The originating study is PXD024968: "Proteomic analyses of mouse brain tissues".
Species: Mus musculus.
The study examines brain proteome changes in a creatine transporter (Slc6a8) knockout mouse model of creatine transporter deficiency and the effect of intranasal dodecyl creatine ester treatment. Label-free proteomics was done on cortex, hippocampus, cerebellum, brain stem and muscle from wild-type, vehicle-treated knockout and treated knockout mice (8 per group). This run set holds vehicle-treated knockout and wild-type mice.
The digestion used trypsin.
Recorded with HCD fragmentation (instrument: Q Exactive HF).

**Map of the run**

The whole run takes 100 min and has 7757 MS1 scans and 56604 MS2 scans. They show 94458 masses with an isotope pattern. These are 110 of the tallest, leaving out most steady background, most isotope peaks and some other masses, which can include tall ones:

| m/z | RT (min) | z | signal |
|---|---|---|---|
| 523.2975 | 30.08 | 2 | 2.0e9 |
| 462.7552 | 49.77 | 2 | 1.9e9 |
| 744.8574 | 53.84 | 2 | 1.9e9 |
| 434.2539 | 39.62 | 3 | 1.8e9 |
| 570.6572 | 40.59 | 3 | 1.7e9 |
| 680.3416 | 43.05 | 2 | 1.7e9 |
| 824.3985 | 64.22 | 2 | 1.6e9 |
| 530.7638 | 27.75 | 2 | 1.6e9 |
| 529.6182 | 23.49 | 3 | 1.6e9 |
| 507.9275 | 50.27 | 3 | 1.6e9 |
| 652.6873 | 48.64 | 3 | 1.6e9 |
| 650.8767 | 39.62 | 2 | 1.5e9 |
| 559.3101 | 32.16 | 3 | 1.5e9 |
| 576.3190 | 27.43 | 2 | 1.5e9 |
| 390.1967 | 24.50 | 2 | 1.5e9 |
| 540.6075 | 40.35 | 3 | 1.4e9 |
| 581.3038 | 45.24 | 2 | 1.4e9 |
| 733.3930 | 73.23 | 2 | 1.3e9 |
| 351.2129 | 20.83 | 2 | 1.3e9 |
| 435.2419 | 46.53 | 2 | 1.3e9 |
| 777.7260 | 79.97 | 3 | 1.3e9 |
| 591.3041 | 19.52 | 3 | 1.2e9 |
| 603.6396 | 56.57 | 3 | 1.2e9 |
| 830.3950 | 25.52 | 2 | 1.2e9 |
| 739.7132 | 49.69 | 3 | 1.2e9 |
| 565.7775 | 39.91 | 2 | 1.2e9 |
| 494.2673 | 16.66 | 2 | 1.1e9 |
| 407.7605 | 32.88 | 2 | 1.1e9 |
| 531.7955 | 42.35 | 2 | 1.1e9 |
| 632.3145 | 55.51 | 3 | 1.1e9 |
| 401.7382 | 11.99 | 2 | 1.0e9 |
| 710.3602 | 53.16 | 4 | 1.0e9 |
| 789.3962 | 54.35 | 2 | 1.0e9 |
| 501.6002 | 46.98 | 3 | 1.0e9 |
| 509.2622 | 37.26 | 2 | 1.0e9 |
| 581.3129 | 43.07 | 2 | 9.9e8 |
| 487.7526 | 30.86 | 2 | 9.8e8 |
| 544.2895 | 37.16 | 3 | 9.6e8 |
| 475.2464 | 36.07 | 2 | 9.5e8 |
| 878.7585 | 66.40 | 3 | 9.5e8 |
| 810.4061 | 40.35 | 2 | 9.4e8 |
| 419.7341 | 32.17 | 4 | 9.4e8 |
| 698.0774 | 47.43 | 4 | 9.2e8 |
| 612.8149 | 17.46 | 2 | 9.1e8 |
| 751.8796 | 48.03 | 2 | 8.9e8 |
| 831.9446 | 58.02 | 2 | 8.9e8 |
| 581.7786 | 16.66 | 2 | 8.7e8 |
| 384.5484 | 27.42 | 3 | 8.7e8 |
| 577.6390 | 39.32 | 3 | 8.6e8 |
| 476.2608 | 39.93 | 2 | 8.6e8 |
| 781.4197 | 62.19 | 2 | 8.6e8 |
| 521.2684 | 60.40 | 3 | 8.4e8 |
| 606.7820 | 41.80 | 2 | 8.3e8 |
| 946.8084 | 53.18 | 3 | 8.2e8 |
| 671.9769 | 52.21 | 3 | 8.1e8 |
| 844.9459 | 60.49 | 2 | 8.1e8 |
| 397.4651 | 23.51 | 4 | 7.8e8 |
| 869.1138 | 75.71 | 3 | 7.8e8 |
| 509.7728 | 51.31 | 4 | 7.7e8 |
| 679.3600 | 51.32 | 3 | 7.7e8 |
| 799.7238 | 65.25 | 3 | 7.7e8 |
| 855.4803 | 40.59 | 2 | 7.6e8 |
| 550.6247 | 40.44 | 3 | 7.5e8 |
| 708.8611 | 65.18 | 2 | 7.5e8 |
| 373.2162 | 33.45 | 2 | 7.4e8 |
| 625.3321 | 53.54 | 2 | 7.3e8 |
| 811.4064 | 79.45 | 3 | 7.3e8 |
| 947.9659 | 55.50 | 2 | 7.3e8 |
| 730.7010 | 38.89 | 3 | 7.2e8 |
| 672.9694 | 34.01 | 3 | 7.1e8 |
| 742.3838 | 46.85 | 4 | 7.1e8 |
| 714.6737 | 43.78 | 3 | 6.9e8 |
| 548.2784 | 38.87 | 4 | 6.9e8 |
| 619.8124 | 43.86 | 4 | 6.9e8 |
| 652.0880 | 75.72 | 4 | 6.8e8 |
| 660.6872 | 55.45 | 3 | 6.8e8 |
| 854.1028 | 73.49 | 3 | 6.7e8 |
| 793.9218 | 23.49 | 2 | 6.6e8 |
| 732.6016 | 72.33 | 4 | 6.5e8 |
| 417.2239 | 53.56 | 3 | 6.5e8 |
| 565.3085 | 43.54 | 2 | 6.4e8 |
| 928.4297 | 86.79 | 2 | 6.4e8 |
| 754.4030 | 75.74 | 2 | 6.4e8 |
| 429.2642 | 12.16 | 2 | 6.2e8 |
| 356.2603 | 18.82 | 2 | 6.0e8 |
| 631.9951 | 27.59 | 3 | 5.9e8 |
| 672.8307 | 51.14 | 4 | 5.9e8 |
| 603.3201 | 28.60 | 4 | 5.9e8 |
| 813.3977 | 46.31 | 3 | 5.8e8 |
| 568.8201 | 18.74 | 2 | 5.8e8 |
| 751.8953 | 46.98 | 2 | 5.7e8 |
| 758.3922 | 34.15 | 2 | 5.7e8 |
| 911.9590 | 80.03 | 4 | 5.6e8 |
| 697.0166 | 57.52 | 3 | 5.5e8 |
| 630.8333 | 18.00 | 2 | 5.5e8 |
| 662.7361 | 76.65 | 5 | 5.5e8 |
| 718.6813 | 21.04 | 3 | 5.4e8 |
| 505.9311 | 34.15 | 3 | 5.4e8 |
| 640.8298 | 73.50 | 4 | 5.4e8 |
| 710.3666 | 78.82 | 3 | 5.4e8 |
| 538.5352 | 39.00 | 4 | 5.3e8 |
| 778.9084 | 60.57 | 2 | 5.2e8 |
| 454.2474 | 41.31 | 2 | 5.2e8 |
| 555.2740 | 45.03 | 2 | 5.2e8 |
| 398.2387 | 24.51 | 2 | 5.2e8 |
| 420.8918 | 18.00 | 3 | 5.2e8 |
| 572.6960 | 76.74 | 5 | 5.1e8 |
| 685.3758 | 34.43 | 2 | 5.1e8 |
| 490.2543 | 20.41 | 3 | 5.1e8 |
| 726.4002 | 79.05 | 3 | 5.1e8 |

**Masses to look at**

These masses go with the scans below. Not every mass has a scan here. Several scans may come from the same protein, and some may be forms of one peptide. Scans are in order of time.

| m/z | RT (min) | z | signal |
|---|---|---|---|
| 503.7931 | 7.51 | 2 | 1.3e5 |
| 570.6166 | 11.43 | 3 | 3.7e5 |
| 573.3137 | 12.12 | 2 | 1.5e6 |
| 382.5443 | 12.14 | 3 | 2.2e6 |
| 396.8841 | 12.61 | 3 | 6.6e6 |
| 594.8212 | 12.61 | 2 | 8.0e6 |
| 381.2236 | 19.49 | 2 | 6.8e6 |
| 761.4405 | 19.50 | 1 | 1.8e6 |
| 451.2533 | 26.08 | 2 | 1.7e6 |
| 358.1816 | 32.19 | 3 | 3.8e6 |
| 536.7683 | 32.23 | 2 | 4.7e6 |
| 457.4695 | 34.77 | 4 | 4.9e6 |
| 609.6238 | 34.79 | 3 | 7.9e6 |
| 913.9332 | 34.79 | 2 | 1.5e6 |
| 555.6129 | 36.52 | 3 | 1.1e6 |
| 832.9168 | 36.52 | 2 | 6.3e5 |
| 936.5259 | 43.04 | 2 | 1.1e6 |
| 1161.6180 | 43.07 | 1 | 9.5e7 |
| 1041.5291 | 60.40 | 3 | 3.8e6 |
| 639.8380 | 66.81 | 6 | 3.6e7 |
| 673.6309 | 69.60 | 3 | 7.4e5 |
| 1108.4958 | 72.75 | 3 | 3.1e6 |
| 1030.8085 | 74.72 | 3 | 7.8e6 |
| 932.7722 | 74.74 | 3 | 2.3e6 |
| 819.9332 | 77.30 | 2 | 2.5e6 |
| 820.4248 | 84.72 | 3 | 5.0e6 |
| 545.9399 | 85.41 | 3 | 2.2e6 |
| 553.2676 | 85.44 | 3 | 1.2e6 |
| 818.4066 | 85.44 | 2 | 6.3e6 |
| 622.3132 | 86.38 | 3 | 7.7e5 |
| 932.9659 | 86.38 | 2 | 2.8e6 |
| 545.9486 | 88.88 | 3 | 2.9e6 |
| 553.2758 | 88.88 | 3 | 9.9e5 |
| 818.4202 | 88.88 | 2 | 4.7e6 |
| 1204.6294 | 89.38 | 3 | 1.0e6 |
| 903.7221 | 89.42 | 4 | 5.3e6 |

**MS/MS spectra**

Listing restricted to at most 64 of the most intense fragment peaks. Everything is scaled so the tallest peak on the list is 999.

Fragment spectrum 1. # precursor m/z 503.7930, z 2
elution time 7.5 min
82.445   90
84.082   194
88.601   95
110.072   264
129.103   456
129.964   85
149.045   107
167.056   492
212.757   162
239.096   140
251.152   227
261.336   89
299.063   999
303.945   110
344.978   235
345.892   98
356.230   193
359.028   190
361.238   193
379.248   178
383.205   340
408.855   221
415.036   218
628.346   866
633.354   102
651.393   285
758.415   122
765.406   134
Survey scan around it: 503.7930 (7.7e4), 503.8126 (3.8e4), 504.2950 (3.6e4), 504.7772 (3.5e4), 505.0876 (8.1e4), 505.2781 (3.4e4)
Proposed sequence: KLHPVQER [0.90]
From: Xanthine dehydrogenase/oxidase (Xdh, Q00519)
Peak identities: 628.346 y5; 765.406 y6; 383.205 y6 2+; 379.248 b3; 361.238 b3-H2O; 84.082 Imm-K-NH3; 110.072 Imm-H

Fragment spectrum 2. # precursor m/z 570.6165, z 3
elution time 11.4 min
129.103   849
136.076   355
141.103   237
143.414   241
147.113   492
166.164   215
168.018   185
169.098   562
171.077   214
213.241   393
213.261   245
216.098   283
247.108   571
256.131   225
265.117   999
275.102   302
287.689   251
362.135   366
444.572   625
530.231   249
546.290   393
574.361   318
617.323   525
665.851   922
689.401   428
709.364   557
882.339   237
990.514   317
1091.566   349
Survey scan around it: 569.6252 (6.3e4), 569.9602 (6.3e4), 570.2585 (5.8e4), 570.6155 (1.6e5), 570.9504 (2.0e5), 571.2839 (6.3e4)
Proposed sequence: EYSPAATTAEN[+0.9840]GGGKKK [0.98]
From: Sodium/potassium-transporting ATPase subunit alpha-2 (Atp1a2, Q6PIE5)
Peak identities: 147.113 y1; 574.361 y6; 287.689 y6 2+; 689.401 y7; 990.514 y10; 1091.566 y11; 546.290 y11 2+; 617.323 y13 2+; 665.851 y14 2+; 709.364 y15 2+; 129.103 y1-H2O; 275.102 b2-H2O; 362.135 b3-H2O; 530.231 b5-H2O; 265.117 a2; 141.103 int. PA-CO; 169.098 int. PA; 256.131 int. SPA; 136.076 Imm-Y

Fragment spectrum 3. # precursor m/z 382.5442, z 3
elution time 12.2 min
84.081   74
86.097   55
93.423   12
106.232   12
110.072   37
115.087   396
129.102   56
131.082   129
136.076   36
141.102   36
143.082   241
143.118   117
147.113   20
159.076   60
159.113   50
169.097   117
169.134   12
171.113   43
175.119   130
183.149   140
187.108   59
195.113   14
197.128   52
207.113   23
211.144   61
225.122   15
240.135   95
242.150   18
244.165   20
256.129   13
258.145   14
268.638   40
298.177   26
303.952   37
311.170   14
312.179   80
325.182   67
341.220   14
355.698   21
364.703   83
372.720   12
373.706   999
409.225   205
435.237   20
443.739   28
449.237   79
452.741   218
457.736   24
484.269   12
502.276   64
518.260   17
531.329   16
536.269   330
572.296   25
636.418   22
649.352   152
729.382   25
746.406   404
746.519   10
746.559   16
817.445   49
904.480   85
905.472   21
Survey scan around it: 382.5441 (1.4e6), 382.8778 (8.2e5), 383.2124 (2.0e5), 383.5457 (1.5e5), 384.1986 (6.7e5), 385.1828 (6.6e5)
Proposed sequence: AAVSAPLSHHR [0.99]
From: Histidine-rich calcium-binding protein (Hrc, Q9WVE4)
Peak identities: 175.119 y1; 312.179 y2; 449.237 y3; 225.122 y3 2+; 536.269 y4; 268.638 y4 2+; 649.352 y5; 325.182 y5 2+; 746.406 y6; 373.706 y6 2+; 817.445 y7; 409.225 y7 2+; 904.480 y8; 452.741 y8 2+; 502.276 y9 2+; 143.082 b2; 242.150 b3; 518.260 y4-H2O; 729.382 y6-NH3; 364.703 y6-H2O 2+; 443.739 y8-H2O 2+; 311.170 b4-H2O; 115.087 a2; 131.082 int. SA-CO; 141.102 int. AP-CO; 143.118 int. AV-CO; 159.076 int. SA; 159.113 int. VS-CO; 169.097 int. AP; 171.113 int. AV; 183.149 int. PL-CO; 187.108 int. VS; 211.144 int. PL; 240.135 int. AVS-H2O; 256.129 int. SAP; 258.145 int. AVS; 298.177 int. PLS; 435.237 int. PLSH; 572.296 int. PLSHH; 86.097 Imm-L/I; 110.072 Imm-H

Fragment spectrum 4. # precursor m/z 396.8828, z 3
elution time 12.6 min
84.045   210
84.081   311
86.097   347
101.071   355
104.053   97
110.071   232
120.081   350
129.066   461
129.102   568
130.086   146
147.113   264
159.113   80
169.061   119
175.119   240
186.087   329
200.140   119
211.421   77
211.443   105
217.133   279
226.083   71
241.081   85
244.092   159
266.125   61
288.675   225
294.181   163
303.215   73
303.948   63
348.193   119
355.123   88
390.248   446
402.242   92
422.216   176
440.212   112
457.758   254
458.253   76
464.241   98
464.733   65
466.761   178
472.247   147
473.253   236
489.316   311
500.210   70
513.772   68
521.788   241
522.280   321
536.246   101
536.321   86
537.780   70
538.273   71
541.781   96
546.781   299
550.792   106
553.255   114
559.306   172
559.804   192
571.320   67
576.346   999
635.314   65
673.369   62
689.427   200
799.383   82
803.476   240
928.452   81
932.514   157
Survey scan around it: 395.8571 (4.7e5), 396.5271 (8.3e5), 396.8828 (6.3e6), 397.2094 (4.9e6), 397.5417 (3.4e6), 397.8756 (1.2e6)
Proposed sequence: AGQENISVSKR [0.99]
From: Sodium/potassium-transporting ATPase subunit alpha-2 (Atp1a2, Q6PIE5)
Peak identities: 175.119 y1; 303.215 y2; 390.248 y3; 489.316 y4; 576.346 y5; 288.675 y5 2+; 689.427 y6; 803.476 y7; 402.242 y7 2+; 932.514 y8; 466.761 y8 2+; 559.306 y10 2+; 129.066 b2; 500.210 b5; 799.383 b8; 457.758 y8-H2O 2+; 458.253 y8-NH3 2+; 521.788 y9-H2O 2+; 522.280 y9-NH3 2+; 550.792 y10-NH3 2+; 101.071 a2; 186.087 int. GQ; 226.083 int. EN-H2O; 244.092 int. EN; 84.045 Imm-E-H2O; 84.081 Imm-K-NH3; 86.097 Imm-L/I; 559.804 y10 2+ M+1

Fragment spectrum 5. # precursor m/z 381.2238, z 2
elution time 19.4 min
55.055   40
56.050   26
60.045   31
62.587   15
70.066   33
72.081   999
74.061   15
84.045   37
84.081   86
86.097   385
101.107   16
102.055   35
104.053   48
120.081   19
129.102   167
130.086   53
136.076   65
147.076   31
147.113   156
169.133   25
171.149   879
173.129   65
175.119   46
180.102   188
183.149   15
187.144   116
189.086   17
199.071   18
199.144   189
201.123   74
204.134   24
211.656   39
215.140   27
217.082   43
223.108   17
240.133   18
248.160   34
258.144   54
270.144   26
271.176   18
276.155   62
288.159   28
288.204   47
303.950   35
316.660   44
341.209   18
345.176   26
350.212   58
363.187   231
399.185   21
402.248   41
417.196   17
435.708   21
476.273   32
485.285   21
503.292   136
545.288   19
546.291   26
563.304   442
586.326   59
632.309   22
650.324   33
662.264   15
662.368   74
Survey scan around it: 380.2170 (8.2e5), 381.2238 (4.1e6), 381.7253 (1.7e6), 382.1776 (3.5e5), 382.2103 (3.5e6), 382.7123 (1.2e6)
Proposed sequence: VVSLSEK [0.99]
From: Calsequestrin-2 (Casq2, O09161)
Peak identities: 147.113 y1; 276.155 y2; 363.187 y3; 476.273 y4; 563.304 y5; 662.368 y6; 199.144 b2; 129.102 y1-H2O; 130.086 y1-NH3; 258.144 y2-H2O; 345.176 y3-H2O; 545.288 y5-H2O; 171.149 a2; 173.129 int. SL-CO; 189.086 int. SE-CO; 199.071 int. SE-H2O; 201.123 int. SL; 217.082 int. SE; 417.196 int. SLSE; 60.045 Imm-S; 72.081 Imm-V; 84.045 Imm-E-H2O; 84.081 Imm-K-NH3; 86.097 Imm-L/I; 101.107 Imm-K; 102.055 Imm-E

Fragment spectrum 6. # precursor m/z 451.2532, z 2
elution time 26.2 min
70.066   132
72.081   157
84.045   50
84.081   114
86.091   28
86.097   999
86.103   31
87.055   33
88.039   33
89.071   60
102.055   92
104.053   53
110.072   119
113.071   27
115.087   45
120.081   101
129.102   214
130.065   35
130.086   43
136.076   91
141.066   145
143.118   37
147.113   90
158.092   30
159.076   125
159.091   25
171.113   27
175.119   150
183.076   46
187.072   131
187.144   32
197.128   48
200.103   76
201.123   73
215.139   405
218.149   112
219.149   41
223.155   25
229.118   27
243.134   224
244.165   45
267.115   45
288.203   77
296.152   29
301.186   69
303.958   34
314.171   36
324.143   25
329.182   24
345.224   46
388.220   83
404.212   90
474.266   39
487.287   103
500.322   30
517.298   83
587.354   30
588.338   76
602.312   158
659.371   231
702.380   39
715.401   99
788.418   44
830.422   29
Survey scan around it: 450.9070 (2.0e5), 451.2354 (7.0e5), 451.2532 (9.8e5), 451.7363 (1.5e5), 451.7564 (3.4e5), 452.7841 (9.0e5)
Proposed sequence: LEAALGEAK [0.99]
From: Prelamin-A/C (Lmna, P48678)
Peak identities: 147.113 y1; 218.149 y2; 404.212 y4; 517.298 y5; 588.338 y6; 659.371 y7; 788.418 y8; 243.134 b2; 314.171 b3; 129.102 y1-H2O; 130.086 y1-NH3; 201.123 y2-NH3; 329.182 y3-H2O; 215.139 a2; 143.118 int. LG-CO; 159.076 int. GE-CO; 171.113 int. LG; 187.072 int. GE; 84.045 Imm-E-H2O; 84.081 Imm-K-NH3; 86.097 Imm-L/I; 102.055 Imm-E

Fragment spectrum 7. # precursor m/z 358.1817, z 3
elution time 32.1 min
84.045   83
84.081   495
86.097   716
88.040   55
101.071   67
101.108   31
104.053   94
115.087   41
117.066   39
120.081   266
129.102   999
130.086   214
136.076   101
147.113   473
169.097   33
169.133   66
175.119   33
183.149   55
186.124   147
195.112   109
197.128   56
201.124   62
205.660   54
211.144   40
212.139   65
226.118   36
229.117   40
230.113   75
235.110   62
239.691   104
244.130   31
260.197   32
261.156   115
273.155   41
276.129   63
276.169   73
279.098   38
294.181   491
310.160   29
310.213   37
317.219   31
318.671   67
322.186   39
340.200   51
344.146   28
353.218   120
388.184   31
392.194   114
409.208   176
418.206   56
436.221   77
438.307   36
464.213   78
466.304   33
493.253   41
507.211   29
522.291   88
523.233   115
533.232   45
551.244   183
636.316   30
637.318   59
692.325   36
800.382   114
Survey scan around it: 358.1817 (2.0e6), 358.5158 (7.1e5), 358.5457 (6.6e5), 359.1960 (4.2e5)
Proposed sequence: SGKYDLDFK [0.99]
From: Alpha-enolase (Eno1, P17182)
Peak identities: 147.113 y1; 294.181 y2; 409.208 y3; 522.291 y4; 637.318 y5; 800.382 y6; 493.253 y8 2+; 273.155 b3; 436.221 b4; 551.244 b5; 276.129 b5 2+; 129.102 y1-H2O; 130.086 y1-NH3; 276.169 y2-H2O; 310.160 y5-H2O 2+; 418.206 b4-H2O; 533.232 b5-H2O; 117.066 a2; 186.124 int. GK; 201.124 int. DL-CO; 229.117 int. DL; 279.098 int. YD; 344.146 int. DLD; 464.213 int. GKYD; 507.211 int. YDLD; 84.081 Imm-K-NH3; 86.097 Imm-L/I; 88.040 Imm-D; 101.108 Imm-K; 120.081 Imm-F; 136.076 Imm-Y
Likely also present: IKPVLMMNK (3+, m/z 358.54): 261.156 y2; 392.194 y3; 438.307 b4; 523.233 y4; 636.316 y5

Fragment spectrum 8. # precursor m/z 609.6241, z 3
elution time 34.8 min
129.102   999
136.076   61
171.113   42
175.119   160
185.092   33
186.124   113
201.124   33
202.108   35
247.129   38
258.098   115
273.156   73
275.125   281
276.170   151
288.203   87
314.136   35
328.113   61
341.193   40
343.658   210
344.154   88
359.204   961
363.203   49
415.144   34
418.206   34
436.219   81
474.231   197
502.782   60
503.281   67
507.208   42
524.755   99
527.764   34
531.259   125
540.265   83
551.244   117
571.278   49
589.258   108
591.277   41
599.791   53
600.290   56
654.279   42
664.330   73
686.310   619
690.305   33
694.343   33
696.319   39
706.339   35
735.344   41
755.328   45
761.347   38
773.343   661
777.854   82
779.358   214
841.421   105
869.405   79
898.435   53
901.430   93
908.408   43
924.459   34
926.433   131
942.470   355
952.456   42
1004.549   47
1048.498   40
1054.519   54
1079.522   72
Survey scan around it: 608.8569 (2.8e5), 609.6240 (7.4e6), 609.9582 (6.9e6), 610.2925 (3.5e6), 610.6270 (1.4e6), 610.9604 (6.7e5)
Against scan 7, the neutral mass is about 754.33 Da heavier. The peaks in common include scan 7's b3, b4 and b5. Shifted by that mass: scan 7's y1 to 901.430 (y8 here), y2 to 1048.498 (y9 here).
Proposed sequence: SGKYDLDFKSPDDPSR [0.99]
From: Alpha-enolase (Eno1, P17182)
Peak identities: 175.119 y1; 359.204 y3; 474.231 y4; 589.258 y5; 686.310 y6; 343.658 y6 2+; 773.343 y7; 901.430 y8; 1048.498 y9; 524.755 y9 2+; 696.319 y12 2+; 777.854 y13 2+; 273.156 b3; 436.219 b4; 551.244 b5; 664.330 b6; 779.358 b7; 926.433 b8; 1054.519 b9; 527.764 b9 2+; 571.278 b10 2+; 341.193 y3-H2O; 755.328 y7-H2O; 418.206 b4-H2O; 761.347 b7-H2O; 908.408 b8-H2O; 898.435 a8; 185.092 int. SP; 186.124 int. GK; 276.170 int. FK; 328.113 int. PDD; 363.203 int. FKS; 415.144 int. SPDD; 507.208 int. YDLD; 136.076 Imm-Y

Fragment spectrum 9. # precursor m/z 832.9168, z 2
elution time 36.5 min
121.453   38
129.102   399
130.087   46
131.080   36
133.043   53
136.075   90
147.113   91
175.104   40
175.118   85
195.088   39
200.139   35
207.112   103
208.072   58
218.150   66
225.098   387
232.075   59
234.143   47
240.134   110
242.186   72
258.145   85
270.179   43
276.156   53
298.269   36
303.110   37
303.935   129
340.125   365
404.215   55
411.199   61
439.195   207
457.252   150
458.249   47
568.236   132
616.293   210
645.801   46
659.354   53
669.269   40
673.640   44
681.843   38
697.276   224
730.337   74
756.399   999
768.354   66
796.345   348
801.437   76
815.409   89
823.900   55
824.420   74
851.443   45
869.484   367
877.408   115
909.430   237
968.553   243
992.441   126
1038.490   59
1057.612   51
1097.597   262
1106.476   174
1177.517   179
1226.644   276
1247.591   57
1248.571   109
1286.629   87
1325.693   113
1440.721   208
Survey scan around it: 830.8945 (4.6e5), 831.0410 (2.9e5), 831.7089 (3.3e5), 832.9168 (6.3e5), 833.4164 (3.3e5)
Proposed sequence: SHDVEEVLPTTPANR [0.99]
From: Alpha-sarcoglycan (Sgca, P82350)
Peak identities: 175.118 y1; 457.252 y4; 659.354 y6; 756.399 y7; 869.484 y8; 968.553 y9; 1097.597 y10; 1226.644 y11; 1325.693 y12; 1440.721 y13; 225.098 b2; 340.125 b3; 439.195 b4; 568.236 b5; 697.276 b6; 796.345 b7; 909.430 b8; 411.199 a4; 768.354 a7; 823.900 p-H2O 2+
Likely also present: GTVC[+57.0215]AANDFNPDADAK (2+, m/z 833.36): 147.113 y1; 218.150 y2; 258.145 b3; 404.215 y4; 616.293 y6; 730.337 y7; 877.408 y8; 1106.476 y10; 1177.517 y11

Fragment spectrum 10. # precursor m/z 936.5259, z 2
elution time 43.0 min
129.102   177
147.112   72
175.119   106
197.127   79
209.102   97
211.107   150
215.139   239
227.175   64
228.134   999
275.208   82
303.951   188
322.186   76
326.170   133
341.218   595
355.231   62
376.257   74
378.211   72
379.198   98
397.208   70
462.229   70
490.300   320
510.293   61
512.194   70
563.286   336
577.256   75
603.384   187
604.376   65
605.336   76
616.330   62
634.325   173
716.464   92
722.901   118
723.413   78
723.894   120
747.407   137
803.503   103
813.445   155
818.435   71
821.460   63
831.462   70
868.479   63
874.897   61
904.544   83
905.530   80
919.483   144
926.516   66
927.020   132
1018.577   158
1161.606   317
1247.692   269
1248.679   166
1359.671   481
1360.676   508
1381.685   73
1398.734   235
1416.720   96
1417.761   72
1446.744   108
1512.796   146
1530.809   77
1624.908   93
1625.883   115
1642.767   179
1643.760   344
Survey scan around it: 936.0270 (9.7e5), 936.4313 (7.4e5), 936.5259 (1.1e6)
Proposed sequence: INLFHTQNTSLLSQKK [0.90]
From: Myosin, heavy chain 15 (Myh15, E9Q264)
Peak identities: 147.112 y1; 275.208 y2; 490.300 y4; 603.384 y5; 716.464 y6; 803.503 y7; 904.544 y8; 1018.577 y9; 1247.692 y11; 228.134 b2; 341.218 b3; 129.102 y1-H2O; 211.107 b2-NH3

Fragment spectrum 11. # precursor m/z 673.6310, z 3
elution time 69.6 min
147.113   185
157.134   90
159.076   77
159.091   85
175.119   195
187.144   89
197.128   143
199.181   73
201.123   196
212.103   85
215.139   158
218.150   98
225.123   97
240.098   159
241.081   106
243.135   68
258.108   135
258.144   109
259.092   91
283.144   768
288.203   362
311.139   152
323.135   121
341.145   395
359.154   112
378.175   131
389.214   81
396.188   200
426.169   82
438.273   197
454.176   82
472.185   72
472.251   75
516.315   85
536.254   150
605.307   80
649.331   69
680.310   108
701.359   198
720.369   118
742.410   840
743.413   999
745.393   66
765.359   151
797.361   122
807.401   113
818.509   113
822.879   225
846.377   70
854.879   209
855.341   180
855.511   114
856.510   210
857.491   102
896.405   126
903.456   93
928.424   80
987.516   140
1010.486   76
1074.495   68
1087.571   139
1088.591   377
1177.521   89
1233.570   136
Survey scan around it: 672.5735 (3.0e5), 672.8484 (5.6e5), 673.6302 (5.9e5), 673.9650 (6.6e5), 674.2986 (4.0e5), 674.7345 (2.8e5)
Proposed sequence: YFDSFGDLSSASAIM[+15.9949]GNAK, carrying a sodium ion in place of a proton (+21.982 Da) at an undetermined site [0.90]
From: Beta-globin (Hbb-bs, A8DUK4)
Peak identities: 147.113 y1; 218.150 y2; 389.214 y4; 536.254 y5; 649.331 y6; 720.369 y7; 807.401 y8; 680.310 y14 2+; 797.361 y16 2+; 854.879 y17 2+; 311.139 b2; 426.169 b3; 201.123 y2-NH3; 472.251 y5-CH4SO; 765.359 y16-CH4SO 2+; 822.879 y17-CH4SO 2+; 283.144 a2

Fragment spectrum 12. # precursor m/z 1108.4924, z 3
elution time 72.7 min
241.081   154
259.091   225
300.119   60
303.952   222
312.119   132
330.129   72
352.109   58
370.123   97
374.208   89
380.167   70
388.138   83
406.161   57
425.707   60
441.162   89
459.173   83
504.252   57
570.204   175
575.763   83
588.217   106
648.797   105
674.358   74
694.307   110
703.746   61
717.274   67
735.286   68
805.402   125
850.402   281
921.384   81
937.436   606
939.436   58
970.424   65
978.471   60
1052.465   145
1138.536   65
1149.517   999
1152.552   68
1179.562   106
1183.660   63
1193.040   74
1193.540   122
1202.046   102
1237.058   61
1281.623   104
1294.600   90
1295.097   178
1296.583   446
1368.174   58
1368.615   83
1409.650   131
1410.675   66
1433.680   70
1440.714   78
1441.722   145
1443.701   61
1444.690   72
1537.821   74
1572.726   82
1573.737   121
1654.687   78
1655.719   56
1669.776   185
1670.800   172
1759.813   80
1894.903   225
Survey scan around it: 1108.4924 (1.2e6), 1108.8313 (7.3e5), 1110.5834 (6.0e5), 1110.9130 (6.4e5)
Proposed sequence: EAEEEFWQN[+0.9840]QHPQPYIFPDSPGGTSFER [0.50]; EAEEEFWQ[+0.9840]NQHPQPYIFPDSPGGTSFER [0.20]; EAEEEFWQNQ[+0.9840]HPQPYIFPDSPGGTSFER [0.20]
Positional isomers that this scan does not fully resolve.
From: NADH dehydrogenase [ubiquinone] 1 beta subcomplex subunit 9 (Ndufb9, Q9CQJ8)
Peak identities for the first candidate: 850.402 y8; 425.707 y8 2+; 937.436 y9; 1052.465 y10; 1149.517 y11; 1296.583 y12; 648.797 y12 2+; 1409.650 y13; 1572.726 y14; 1669.776 y15; 1894.903 y17; 1202.046 y21 2+; 1295.097 y22 2+; 1368.615 y23 2+; 330.129 b3; 459.173 b4; 588.217 b5; 735.286 b6; 1654.687 b13; 939.436 y17-NH3 2+; 1193.040 y21-H2O 2+; 1193.540 y21-NH3 2+; 312.119 b3-H2O; 441.162 b4-H2O; 570.204 b5-H2O; 717.274 b6-H2O; 241.081 int. EE-H2O; 259.091 int. EE; 300.119 int. PDS; 370.123 int. EEE-H2O; 374.208 int. PYI; 388.138 int. EEE; 406.161 int. EEF; 1573.737 y14 M+1

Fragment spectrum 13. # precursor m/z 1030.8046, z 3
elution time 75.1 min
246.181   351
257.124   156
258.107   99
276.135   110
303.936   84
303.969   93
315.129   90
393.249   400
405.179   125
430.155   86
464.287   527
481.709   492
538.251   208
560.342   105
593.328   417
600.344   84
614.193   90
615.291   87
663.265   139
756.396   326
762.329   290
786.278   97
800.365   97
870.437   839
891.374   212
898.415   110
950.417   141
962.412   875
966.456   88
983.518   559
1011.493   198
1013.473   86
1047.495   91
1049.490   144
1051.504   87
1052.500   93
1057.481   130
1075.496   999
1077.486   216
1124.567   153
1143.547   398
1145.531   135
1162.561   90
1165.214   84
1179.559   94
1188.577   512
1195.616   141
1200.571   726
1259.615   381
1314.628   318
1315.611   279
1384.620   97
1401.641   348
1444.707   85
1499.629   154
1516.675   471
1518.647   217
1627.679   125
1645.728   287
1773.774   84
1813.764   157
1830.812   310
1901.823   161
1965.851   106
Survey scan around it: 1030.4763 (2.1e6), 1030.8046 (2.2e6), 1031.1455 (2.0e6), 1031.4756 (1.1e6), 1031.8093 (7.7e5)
Proposed sequence: unknown
A peptide near this m/z would explain some peaks: M[+15.9949]KEEEVEALLAGQEDSNGC[+57.0215]INYEAFVK (3+, m/z 1030.47): 246.181 y2; 276.135 b2; 393.249 y3; 405.179 b3; 464.287 y4; 593.328 y5; 663.265 b5; 756.396 y6; 762.329 b6; 870.437 y7; 891.374 b7; 962.412 b8; 983.518 y8; 1075.496 b9; 1143.547 y9; 1188.577 b10; 1200.571 y10; 1259.615 b11; 1401.641 y12; 1444.707 b13; 1516.675 y13; 1773.774 y15; 1901.823 y17

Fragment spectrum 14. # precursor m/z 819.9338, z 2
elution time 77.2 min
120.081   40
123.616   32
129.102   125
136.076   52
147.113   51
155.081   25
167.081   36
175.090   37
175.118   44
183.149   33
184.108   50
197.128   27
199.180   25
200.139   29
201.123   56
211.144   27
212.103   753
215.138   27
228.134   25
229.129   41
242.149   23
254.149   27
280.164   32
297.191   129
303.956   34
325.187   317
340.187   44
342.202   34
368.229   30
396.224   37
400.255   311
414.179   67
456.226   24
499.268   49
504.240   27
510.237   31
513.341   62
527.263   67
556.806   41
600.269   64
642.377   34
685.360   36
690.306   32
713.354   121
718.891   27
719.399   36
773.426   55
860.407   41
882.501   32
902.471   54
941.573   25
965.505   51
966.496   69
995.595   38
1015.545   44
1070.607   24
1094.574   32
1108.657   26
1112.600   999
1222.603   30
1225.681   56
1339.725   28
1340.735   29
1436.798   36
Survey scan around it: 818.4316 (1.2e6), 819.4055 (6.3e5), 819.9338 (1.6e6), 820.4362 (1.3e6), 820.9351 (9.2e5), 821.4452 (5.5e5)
Proposed sequence: MAPNIPLEMELPGVK [0.99]
From: PDZ and LIM domain protein 3 (Pdlim3, A0A1B0GSX6)
Peak identities: 147.113 y1; 400.255 y4; 513.341 y5; 642.377 y6; 773.426 y7; 902.471 y8; 1015.545 y9; 1112.600 y10; 556.806 y10 2+; 1225.681 y11; 1339.725 y12; 1436.798 y13; 718.891 y13 2+; 414.179 b4; 527.263 b5; 129.102 y1-H2O; 499.268 y9-H2O 2+; 1094.574 y10-H2O; 510.237 b5-NH3; 719.399 b7-H2O; 1222.603 b11-NH3; 175.090 a2; 155.081 int. PG; 183.149 int. IP-CO; 184.108 int. PN-CO; 200.139 int. NI-CO; 211.144 int. IP; 212.103 int. PN; 228.134 int. NI; 254.149 int. PGV; 325.187 int. PNI; 340.187 int. PLE; 396.224 int. APNI; 600.269 int. PLEME; 713.354 int. PLEMEL; 1340.735 y12 M+1

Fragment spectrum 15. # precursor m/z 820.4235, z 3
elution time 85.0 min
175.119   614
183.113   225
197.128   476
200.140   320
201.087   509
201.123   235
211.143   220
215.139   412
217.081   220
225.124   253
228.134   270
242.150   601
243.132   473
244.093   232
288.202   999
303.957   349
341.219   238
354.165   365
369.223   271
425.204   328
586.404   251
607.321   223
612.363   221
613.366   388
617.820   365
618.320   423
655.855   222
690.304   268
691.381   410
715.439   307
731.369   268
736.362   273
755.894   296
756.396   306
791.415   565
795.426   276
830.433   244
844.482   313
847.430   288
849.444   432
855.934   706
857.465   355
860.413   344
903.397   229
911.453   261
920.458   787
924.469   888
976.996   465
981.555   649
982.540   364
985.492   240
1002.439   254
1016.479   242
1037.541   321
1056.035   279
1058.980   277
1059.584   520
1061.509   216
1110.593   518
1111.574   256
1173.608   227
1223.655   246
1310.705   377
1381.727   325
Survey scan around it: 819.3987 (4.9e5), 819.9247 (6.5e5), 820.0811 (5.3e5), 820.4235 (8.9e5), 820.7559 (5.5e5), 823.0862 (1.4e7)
Proposed sequence: not identified

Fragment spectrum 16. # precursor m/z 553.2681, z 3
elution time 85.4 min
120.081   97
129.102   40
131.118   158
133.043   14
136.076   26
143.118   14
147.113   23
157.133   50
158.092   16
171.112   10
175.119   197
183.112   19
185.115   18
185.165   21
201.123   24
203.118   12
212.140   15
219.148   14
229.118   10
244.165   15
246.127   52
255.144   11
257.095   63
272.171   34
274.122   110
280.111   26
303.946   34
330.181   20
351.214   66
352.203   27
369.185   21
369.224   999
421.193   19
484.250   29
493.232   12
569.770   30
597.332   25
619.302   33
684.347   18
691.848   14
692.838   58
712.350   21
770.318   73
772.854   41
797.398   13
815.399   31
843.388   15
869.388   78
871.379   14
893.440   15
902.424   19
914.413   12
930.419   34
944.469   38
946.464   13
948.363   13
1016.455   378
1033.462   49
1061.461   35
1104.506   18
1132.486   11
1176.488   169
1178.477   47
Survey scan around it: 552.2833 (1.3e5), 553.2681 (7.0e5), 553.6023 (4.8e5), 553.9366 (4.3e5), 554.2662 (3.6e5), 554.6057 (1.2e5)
Proposed sequence: unidentified

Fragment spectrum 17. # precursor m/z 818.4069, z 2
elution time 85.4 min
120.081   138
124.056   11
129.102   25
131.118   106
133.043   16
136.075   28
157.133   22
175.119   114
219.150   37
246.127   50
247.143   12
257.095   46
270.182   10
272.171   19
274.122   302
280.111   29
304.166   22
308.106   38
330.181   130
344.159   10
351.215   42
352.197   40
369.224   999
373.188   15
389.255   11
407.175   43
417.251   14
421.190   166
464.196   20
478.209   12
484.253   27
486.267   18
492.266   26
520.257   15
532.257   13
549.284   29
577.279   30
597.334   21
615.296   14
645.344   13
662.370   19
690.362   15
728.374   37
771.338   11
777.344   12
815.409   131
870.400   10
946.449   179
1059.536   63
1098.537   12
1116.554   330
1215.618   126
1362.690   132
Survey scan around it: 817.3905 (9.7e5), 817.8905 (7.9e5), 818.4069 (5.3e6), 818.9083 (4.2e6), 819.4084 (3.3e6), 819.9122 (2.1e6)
Proposed sequence: LC[+57.0215]FVGLMSMIDPPR [0.99]
From: Sodium/potassium-transporting ATPase subunit alpha-2 (Atp1a2, Q6PIE5) (or a close relative)
Peak identities: 175.119 y1; 272.171 y2; 369.224 y3; 484.253 y4; 597.334 y5; 728.374 y6; 815.409 y7; 946.449 y8; 1059.536 y9; 1116.554 y10; 1215.618 y11; 1362.690 y12; 274.122 b2; 421.190 b3; 520.257 b4; 577.279 b5; 690.362 b6; 351.215 y3-H2O; 352.197 y3-NH3; 1098.537 y10-H2O; 246.127 a2; 492.266 a4; 549.284 a5; 662.370 a6; 219.150 int. FV-CO; 247.143 int. FV; 270.182 int. VGL; 280.111 int. C[+57.0215]F-CO; 304.166 int. FVG; 308.106 int. C[+57.0215]F; 407.175 int. C[+57.0215]FV; 417.251 int. FVGL; 464.196 int. C[+57.0215]FVG; 120.081 Imm-F; 133.043 Imm-C(cam)

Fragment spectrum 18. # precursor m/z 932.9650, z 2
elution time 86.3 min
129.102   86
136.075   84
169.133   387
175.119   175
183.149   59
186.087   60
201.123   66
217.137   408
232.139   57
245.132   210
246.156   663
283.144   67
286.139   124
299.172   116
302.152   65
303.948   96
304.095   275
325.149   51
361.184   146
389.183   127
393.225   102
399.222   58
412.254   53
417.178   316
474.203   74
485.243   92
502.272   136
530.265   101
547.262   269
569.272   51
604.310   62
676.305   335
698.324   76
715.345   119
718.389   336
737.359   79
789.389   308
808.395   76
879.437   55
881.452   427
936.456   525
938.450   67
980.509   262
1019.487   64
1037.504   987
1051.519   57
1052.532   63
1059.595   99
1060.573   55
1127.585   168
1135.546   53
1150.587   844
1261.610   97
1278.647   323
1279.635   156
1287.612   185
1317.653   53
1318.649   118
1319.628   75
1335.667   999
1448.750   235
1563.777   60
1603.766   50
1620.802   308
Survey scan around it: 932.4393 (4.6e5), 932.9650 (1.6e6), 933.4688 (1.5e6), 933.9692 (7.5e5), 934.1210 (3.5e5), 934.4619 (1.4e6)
Proposed sequence: LMGDLGQLTFLEWDAR [0.99]
From: NADH dehydrogenase [ubiquinone] 1 alpha subcomplex subunit 9, mitochondrial (Ndufa9, Q9DC69)
Peak identities: 175.119 y1; 246.156 y2; 361.184 y3; 547.262 y4; 676.305 y5; 789.389 y6; 936.456 y7; 1037.504 y8; 1150.587 y9; 1278.647 y10; 1335.667 y11; 1448.750 y12; 1563.777 y13; 1620.802 y14; 245.132 b2; 302.152 b3; 417.178 b4; 530.265 b5; 715.345 b7; 1019.487 y8-H2O; 1261.610 y10-NH3; 1317.653 y11-H2O; 1603.766 y14-NH3; 569.272 b6-H2O; 698.324 b7-NH3; 217.137 a2; 389.183 a4; 502.272 a5; 186.087 int. GQ; 286.139 int. GDL; 299.172 int. LGQ; 304.095 int. MGD; 412.254 int. LGQL

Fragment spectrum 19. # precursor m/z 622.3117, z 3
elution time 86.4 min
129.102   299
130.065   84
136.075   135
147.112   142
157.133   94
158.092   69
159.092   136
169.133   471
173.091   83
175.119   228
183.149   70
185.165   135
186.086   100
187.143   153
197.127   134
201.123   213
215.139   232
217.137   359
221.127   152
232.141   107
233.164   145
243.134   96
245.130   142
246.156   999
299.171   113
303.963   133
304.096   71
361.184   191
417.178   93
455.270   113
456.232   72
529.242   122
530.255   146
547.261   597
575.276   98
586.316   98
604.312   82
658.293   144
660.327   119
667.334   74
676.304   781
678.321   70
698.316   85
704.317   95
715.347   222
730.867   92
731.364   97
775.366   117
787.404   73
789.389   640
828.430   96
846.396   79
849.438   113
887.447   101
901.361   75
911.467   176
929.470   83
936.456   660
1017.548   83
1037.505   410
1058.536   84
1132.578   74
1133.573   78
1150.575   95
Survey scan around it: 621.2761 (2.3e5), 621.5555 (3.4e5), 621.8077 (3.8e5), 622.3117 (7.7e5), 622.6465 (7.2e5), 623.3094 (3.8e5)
Same neutral mass as scan 18, at another charge and at about the same time. Shared peaks include scan 18's y2, y3, y4, y5, y6, y7, y8 and y9.
Proposed sequence: LMGDLGQLTFLEWDAR [0.99]
From: NADH dehydrogenase [ubiquinone] 1 alpha subcomplex subunit 9, mitochondrial (Ndufa9, Q9DC69)
Peak identities: 175.119 y1; 246.156 y2; 361.184 y3; 547.261 y4; 676.304 y5; 789.389 y6; 936.456 y7; 1037.505 y8; 1150.575 y9; 245.130 b2; 417.178 b4; 530.255 b5; 715.347 b7; 828.430 b8; 929.470 b9; 158.092 y1-NH3; 529.242 y4-H2O; 658.293 y5-H2O; 1132.578 y9-H2O; 1133.573 y9-NH3; 698.316 b7-NH3; 911.467 b9-H2O; 1058.536 b10-H2O; 217.137 a2; 186.086 int. GQ; 187.143 int. LT-CO; 197.127 int. LT-H2O; 215.139 int. LT; 243.134 int. LE; 299.171 int. LGQ; 304.096 int. MGD; 159.092 Imm-W

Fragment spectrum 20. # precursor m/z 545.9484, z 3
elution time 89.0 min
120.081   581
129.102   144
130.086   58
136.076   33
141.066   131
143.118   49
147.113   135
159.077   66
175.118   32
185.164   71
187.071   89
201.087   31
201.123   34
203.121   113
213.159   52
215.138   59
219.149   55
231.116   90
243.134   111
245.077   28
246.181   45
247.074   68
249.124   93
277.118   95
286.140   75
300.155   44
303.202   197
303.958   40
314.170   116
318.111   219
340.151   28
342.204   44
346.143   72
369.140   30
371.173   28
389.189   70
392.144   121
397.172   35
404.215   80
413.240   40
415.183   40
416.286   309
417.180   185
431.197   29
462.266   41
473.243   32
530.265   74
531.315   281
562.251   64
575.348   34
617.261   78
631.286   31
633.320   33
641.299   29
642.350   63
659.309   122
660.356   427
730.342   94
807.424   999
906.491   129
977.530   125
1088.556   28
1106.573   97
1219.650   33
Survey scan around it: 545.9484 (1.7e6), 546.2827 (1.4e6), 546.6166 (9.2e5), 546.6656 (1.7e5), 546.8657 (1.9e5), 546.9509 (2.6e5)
Proposed sequence: ADMVIEAVFEDLGVK [0.99]
From: Trifunctional enzyme subunit alpha, mitochondrial (Hadha, Q8BMS1)
Peak identities: 147.113 y1; 246.181 y2; 303.202 y3; 416.286 y4; 531.315 y5; 660.356 y6; 807.424 y7; 404.215 y7 2+; 906.491 y8; 977.530 y9; 1106.573 y10; 1219.650 y11; 187.071 b2; 318.111 b3; 417.180 b4; 530.265 b5; 659.309 b6; 730.342 b7; 129.102 y1-H2O; 130.086 y1-NH3; 642.350 y6-H2O; 1088.556 y10-H2O; 641.299 b6-H2O; 159.077 a2; 185.164 int. VI-CO; 201.087 int. EA; 203.121 int. MV-CO; 213.159 int. VI; 215.138 int. IE-CO; 231.116 int. MV; 243.134 int. IE; 245.077 int. ED; 247.074 int. DM; 249.124 int. FE-CO; 277.118 int. FE; 286.140 int. DLG; 300.155 int. EAV; 314.170 int. IEA; 342.204 int. VIE; 346.143 int. DMV; 392.144 int. FED; 413.240 int. VIEA; 415.183 int. EDLG; 473.243 int. MVIE; 120.081 Imm-F

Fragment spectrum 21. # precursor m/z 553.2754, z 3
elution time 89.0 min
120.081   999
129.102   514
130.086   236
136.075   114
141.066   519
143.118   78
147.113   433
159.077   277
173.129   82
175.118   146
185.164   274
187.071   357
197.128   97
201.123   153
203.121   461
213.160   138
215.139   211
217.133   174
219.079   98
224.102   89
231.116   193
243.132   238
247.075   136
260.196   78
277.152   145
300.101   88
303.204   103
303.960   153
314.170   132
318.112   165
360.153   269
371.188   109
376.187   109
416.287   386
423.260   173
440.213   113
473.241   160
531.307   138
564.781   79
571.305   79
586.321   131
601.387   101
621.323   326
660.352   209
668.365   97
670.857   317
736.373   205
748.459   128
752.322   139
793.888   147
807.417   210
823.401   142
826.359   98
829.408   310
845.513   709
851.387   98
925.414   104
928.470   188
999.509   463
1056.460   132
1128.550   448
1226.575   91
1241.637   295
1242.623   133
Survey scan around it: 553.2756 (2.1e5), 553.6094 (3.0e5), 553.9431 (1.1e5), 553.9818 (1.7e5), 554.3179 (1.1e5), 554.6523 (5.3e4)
Against scan 20, the neutral mass is about 21.98 Da heavier. Recurring here: scan 20's b2, b3, y1, y3, y4, y5, y6 and y7. Shifted by that mass: that scan's b7 to 752.322, y10 to 1128.550, y11 to 1241.637.
Proposed sequence: ADMVIEAVFEDLGVK with a sodium ion in place of a proton (+21.982 Da) (unlocalised) [0.90]
From: Trifunctional enzyme subunit alpha, mitochondrial (Hadha, Q8BMS1)
Peak identities: 147.113 y1; 303.204 y3; 416.287 y4; 531.307 y5; 660.352 y6; 807.417 y7; 1128.550 y10; 564.781 y10 2+; 1241.637 y11; 621.323 y11 2+; 670.857 y12 2+; 736.373 y13 2+; 793.888 y14 2+; 187.071 b2; 318.112 b3; 752.322 b7; 851.387 b8; 129.102 y1-H2O; 130.086 y1-NH3; 300.101 b3-H2O; 159.077 a2; 823.401 a8; 829.408 p 2+; 185.164 int. VI-CO; 203.121 int. MV-CO; 213.160 int. VI; 219.079 int. DM-CO; 231.116 int. MV; 247.075 int. DM; 376.187 int. VFE; 120.081 Imm-F

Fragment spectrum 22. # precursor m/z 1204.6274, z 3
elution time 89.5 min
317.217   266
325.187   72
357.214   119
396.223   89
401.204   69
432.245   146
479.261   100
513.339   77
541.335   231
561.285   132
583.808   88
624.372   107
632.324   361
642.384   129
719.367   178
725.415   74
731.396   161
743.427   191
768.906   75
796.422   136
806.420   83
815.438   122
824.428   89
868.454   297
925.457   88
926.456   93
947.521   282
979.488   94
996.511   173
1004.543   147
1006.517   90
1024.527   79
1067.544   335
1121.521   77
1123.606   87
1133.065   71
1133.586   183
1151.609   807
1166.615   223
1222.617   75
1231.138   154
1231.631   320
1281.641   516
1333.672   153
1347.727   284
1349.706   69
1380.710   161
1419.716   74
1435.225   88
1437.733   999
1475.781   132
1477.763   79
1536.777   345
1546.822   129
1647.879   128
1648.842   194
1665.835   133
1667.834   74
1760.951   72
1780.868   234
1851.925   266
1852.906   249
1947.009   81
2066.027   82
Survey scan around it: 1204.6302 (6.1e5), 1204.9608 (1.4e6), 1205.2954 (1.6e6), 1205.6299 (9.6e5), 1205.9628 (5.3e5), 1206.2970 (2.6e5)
Proposed sequence: KLDALTTGFGFPVGAATLADEVGVDVAQHVAEDLGK [0.99]
From: Trifunctional enzyme subunit alpha, mitochondrial (Hadha, Q8BMS1)
Peak identities: 317.217 y3; 432.245 y4; 561.285 y5; 632.324 y6; 731.396 y7; 868.454 y8; 996.511 y9; 1067.544 y10; 1166.615 y11; 583.808 y11 2+; 1281.641 y12; 1380.710 y13; 1437.733 y14; 719.367 y14 2+; 1536.777 y15; 768.906 y15 2+; 1665.835 y16; 1780.868 y17; 1851.925 y18; 926.456 y18 2+; 2066.027 y20; 1133.065 y23 2+; 1231.138 y25 2+; 1435.225 y29 2+; 357.214 b3; 541.335 b5; 642.384 b6; 743.427 b7; 947.521 b9; 1004.543 b10; 1151.609 b11; 1347.727 b13; 1475.781 b15; 1546.822 b16; 1647.879 b17; 824.428 b17 2+; 1760.951 b18; 1947.009 b20; 979.488 y9-NH3; 1419.716 y14-H2O; 1648.842 y16-NH3; 1024.527 y20-H2O 2+; 1222.617 y25-NH3 2+; 624.372 b6-H2O; 725.415 b7-H2O; 1133.586 b11-H2O; 1231.631 b12-NH3; 815.438 b17-H2O 2+; 513.339 a5; 1123.606 a11; 325.187 int. PVGA; 396.223 int. PVGAA; 401.204 int. DALT

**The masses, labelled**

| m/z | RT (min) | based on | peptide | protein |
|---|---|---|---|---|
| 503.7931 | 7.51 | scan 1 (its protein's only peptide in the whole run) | KLHPVQER | Xdh (rests on one peptide) |
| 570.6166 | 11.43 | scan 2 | EYSPAATTAEN[+0.9840]GGGKKK | Atp1a2 |
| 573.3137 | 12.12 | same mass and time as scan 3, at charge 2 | AAVSAPLSHHR | Hrc |
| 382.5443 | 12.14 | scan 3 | AAVSAPLSHHR | Hrc |
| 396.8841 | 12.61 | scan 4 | AGQENISVSKR | Atp1a2 |
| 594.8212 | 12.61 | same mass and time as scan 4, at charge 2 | AGQENISVSKR | Atp1a2 |
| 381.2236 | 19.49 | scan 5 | VVSLSEK | Casq2 |
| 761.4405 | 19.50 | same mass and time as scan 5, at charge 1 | VVSLSEK | Casq2 |
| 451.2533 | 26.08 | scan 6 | LEAALGEAK | Lmna |
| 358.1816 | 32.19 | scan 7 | SGKYDLDFK | Eno1 |
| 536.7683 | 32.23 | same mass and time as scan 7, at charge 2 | SGKYDLDFK | Eno1 |
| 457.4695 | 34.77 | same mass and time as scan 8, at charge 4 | SGKYDLDFKSPDDPSR | Eno1 |
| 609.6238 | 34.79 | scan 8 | SGKYDLDFKSPDDPSR | Eno1 |
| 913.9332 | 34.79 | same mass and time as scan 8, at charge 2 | SGKYDLDFKSPDDPSR | Eno1 |
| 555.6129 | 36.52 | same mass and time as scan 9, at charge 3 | SHDVEEVLPTTPANR | Sgca |
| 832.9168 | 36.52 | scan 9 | SHDVEEVLPTTPANR | Sgca |
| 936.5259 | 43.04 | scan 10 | INLFHTQNTSLLSQKK | Myh15 |
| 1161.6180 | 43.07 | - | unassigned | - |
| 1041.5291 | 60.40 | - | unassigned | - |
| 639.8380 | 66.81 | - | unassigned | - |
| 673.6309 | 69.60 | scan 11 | YFDSFGDLSSASAIM[+15.9949]GNAK plus a sodium ion in place of a proton (+21.982 Da), site not determined | Hbb-bs |
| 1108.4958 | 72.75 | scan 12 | EAEEEFWQN[+0.9840]QHPQPYIFPDSPGGTSFER (site uncertain) | Ndufb9 |
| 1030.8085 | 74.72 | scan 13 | unassigned | - |
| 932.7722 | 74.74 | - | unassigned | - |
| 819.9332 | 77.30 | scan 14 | MAPNIPLEMELPGVK | Pdlim3 |
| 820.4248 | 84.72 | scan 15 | unassigned | - |
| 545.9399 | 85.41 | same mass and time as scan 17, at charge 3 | LC[+57.0215]FVGLMSMIDPPR | Atp1a2 (or a close relative) |
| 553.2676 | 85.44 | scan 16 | unassigned | - |
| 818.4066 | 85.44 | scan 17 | LC[+57.0215]FVGLMSMIDPPR | Atp1a2 (or a close relative) |
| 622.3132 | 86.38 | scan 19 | LMGDLGQLTFLEWDAR | Ndufa9 |
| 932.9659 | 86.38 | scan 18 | LMGDLGQLTFLEWDAR | Ndufa9 |
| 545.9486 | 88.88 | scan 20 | ADMVIEAVFEDLGVK | Hadha |
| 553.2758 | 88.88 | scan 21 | ADMVIEAVFEDLGVK + a sodium ion in place of a proton (+21.982 Da) (site open) | Hadha |
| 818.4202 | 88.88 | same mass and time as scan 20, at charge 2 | ADMVIEAVFEDLGVK | Hadha |
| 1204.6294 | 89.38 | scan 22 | KLDALTTGFGFPVGAATLADEVGVDVAQHVAEDLGK | Hadha |
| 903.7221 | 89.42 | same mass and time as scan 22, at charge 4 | KLDALTTGFGFPVGAATLADEVGVDVAQHVAEDLGK | Hadha |

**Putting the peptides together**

- Scans 2, 4 and 17: 3 peptides of Sodium/potassium-transporting ATPase subunit alpha-2 (Atp1a2, Q6PIE5). These scans cover residues 8-24, 433-443 and 580-593 of its 1020 residues. 1 of the peptides could also come from a close relative.
- Scans 7 and 8: 2 peptides of Alpha-enolase (Eno1, P17182). These scans cover residues 254-269 of its 434 residues.
- Scans 20, 21 and 22: 2 peptides of Trifunctional enzyme subunit alpha, mitochondrial (Hadha, Q8BMS1). These scans cover residues 441-455 and 570-605 of its 763 residues.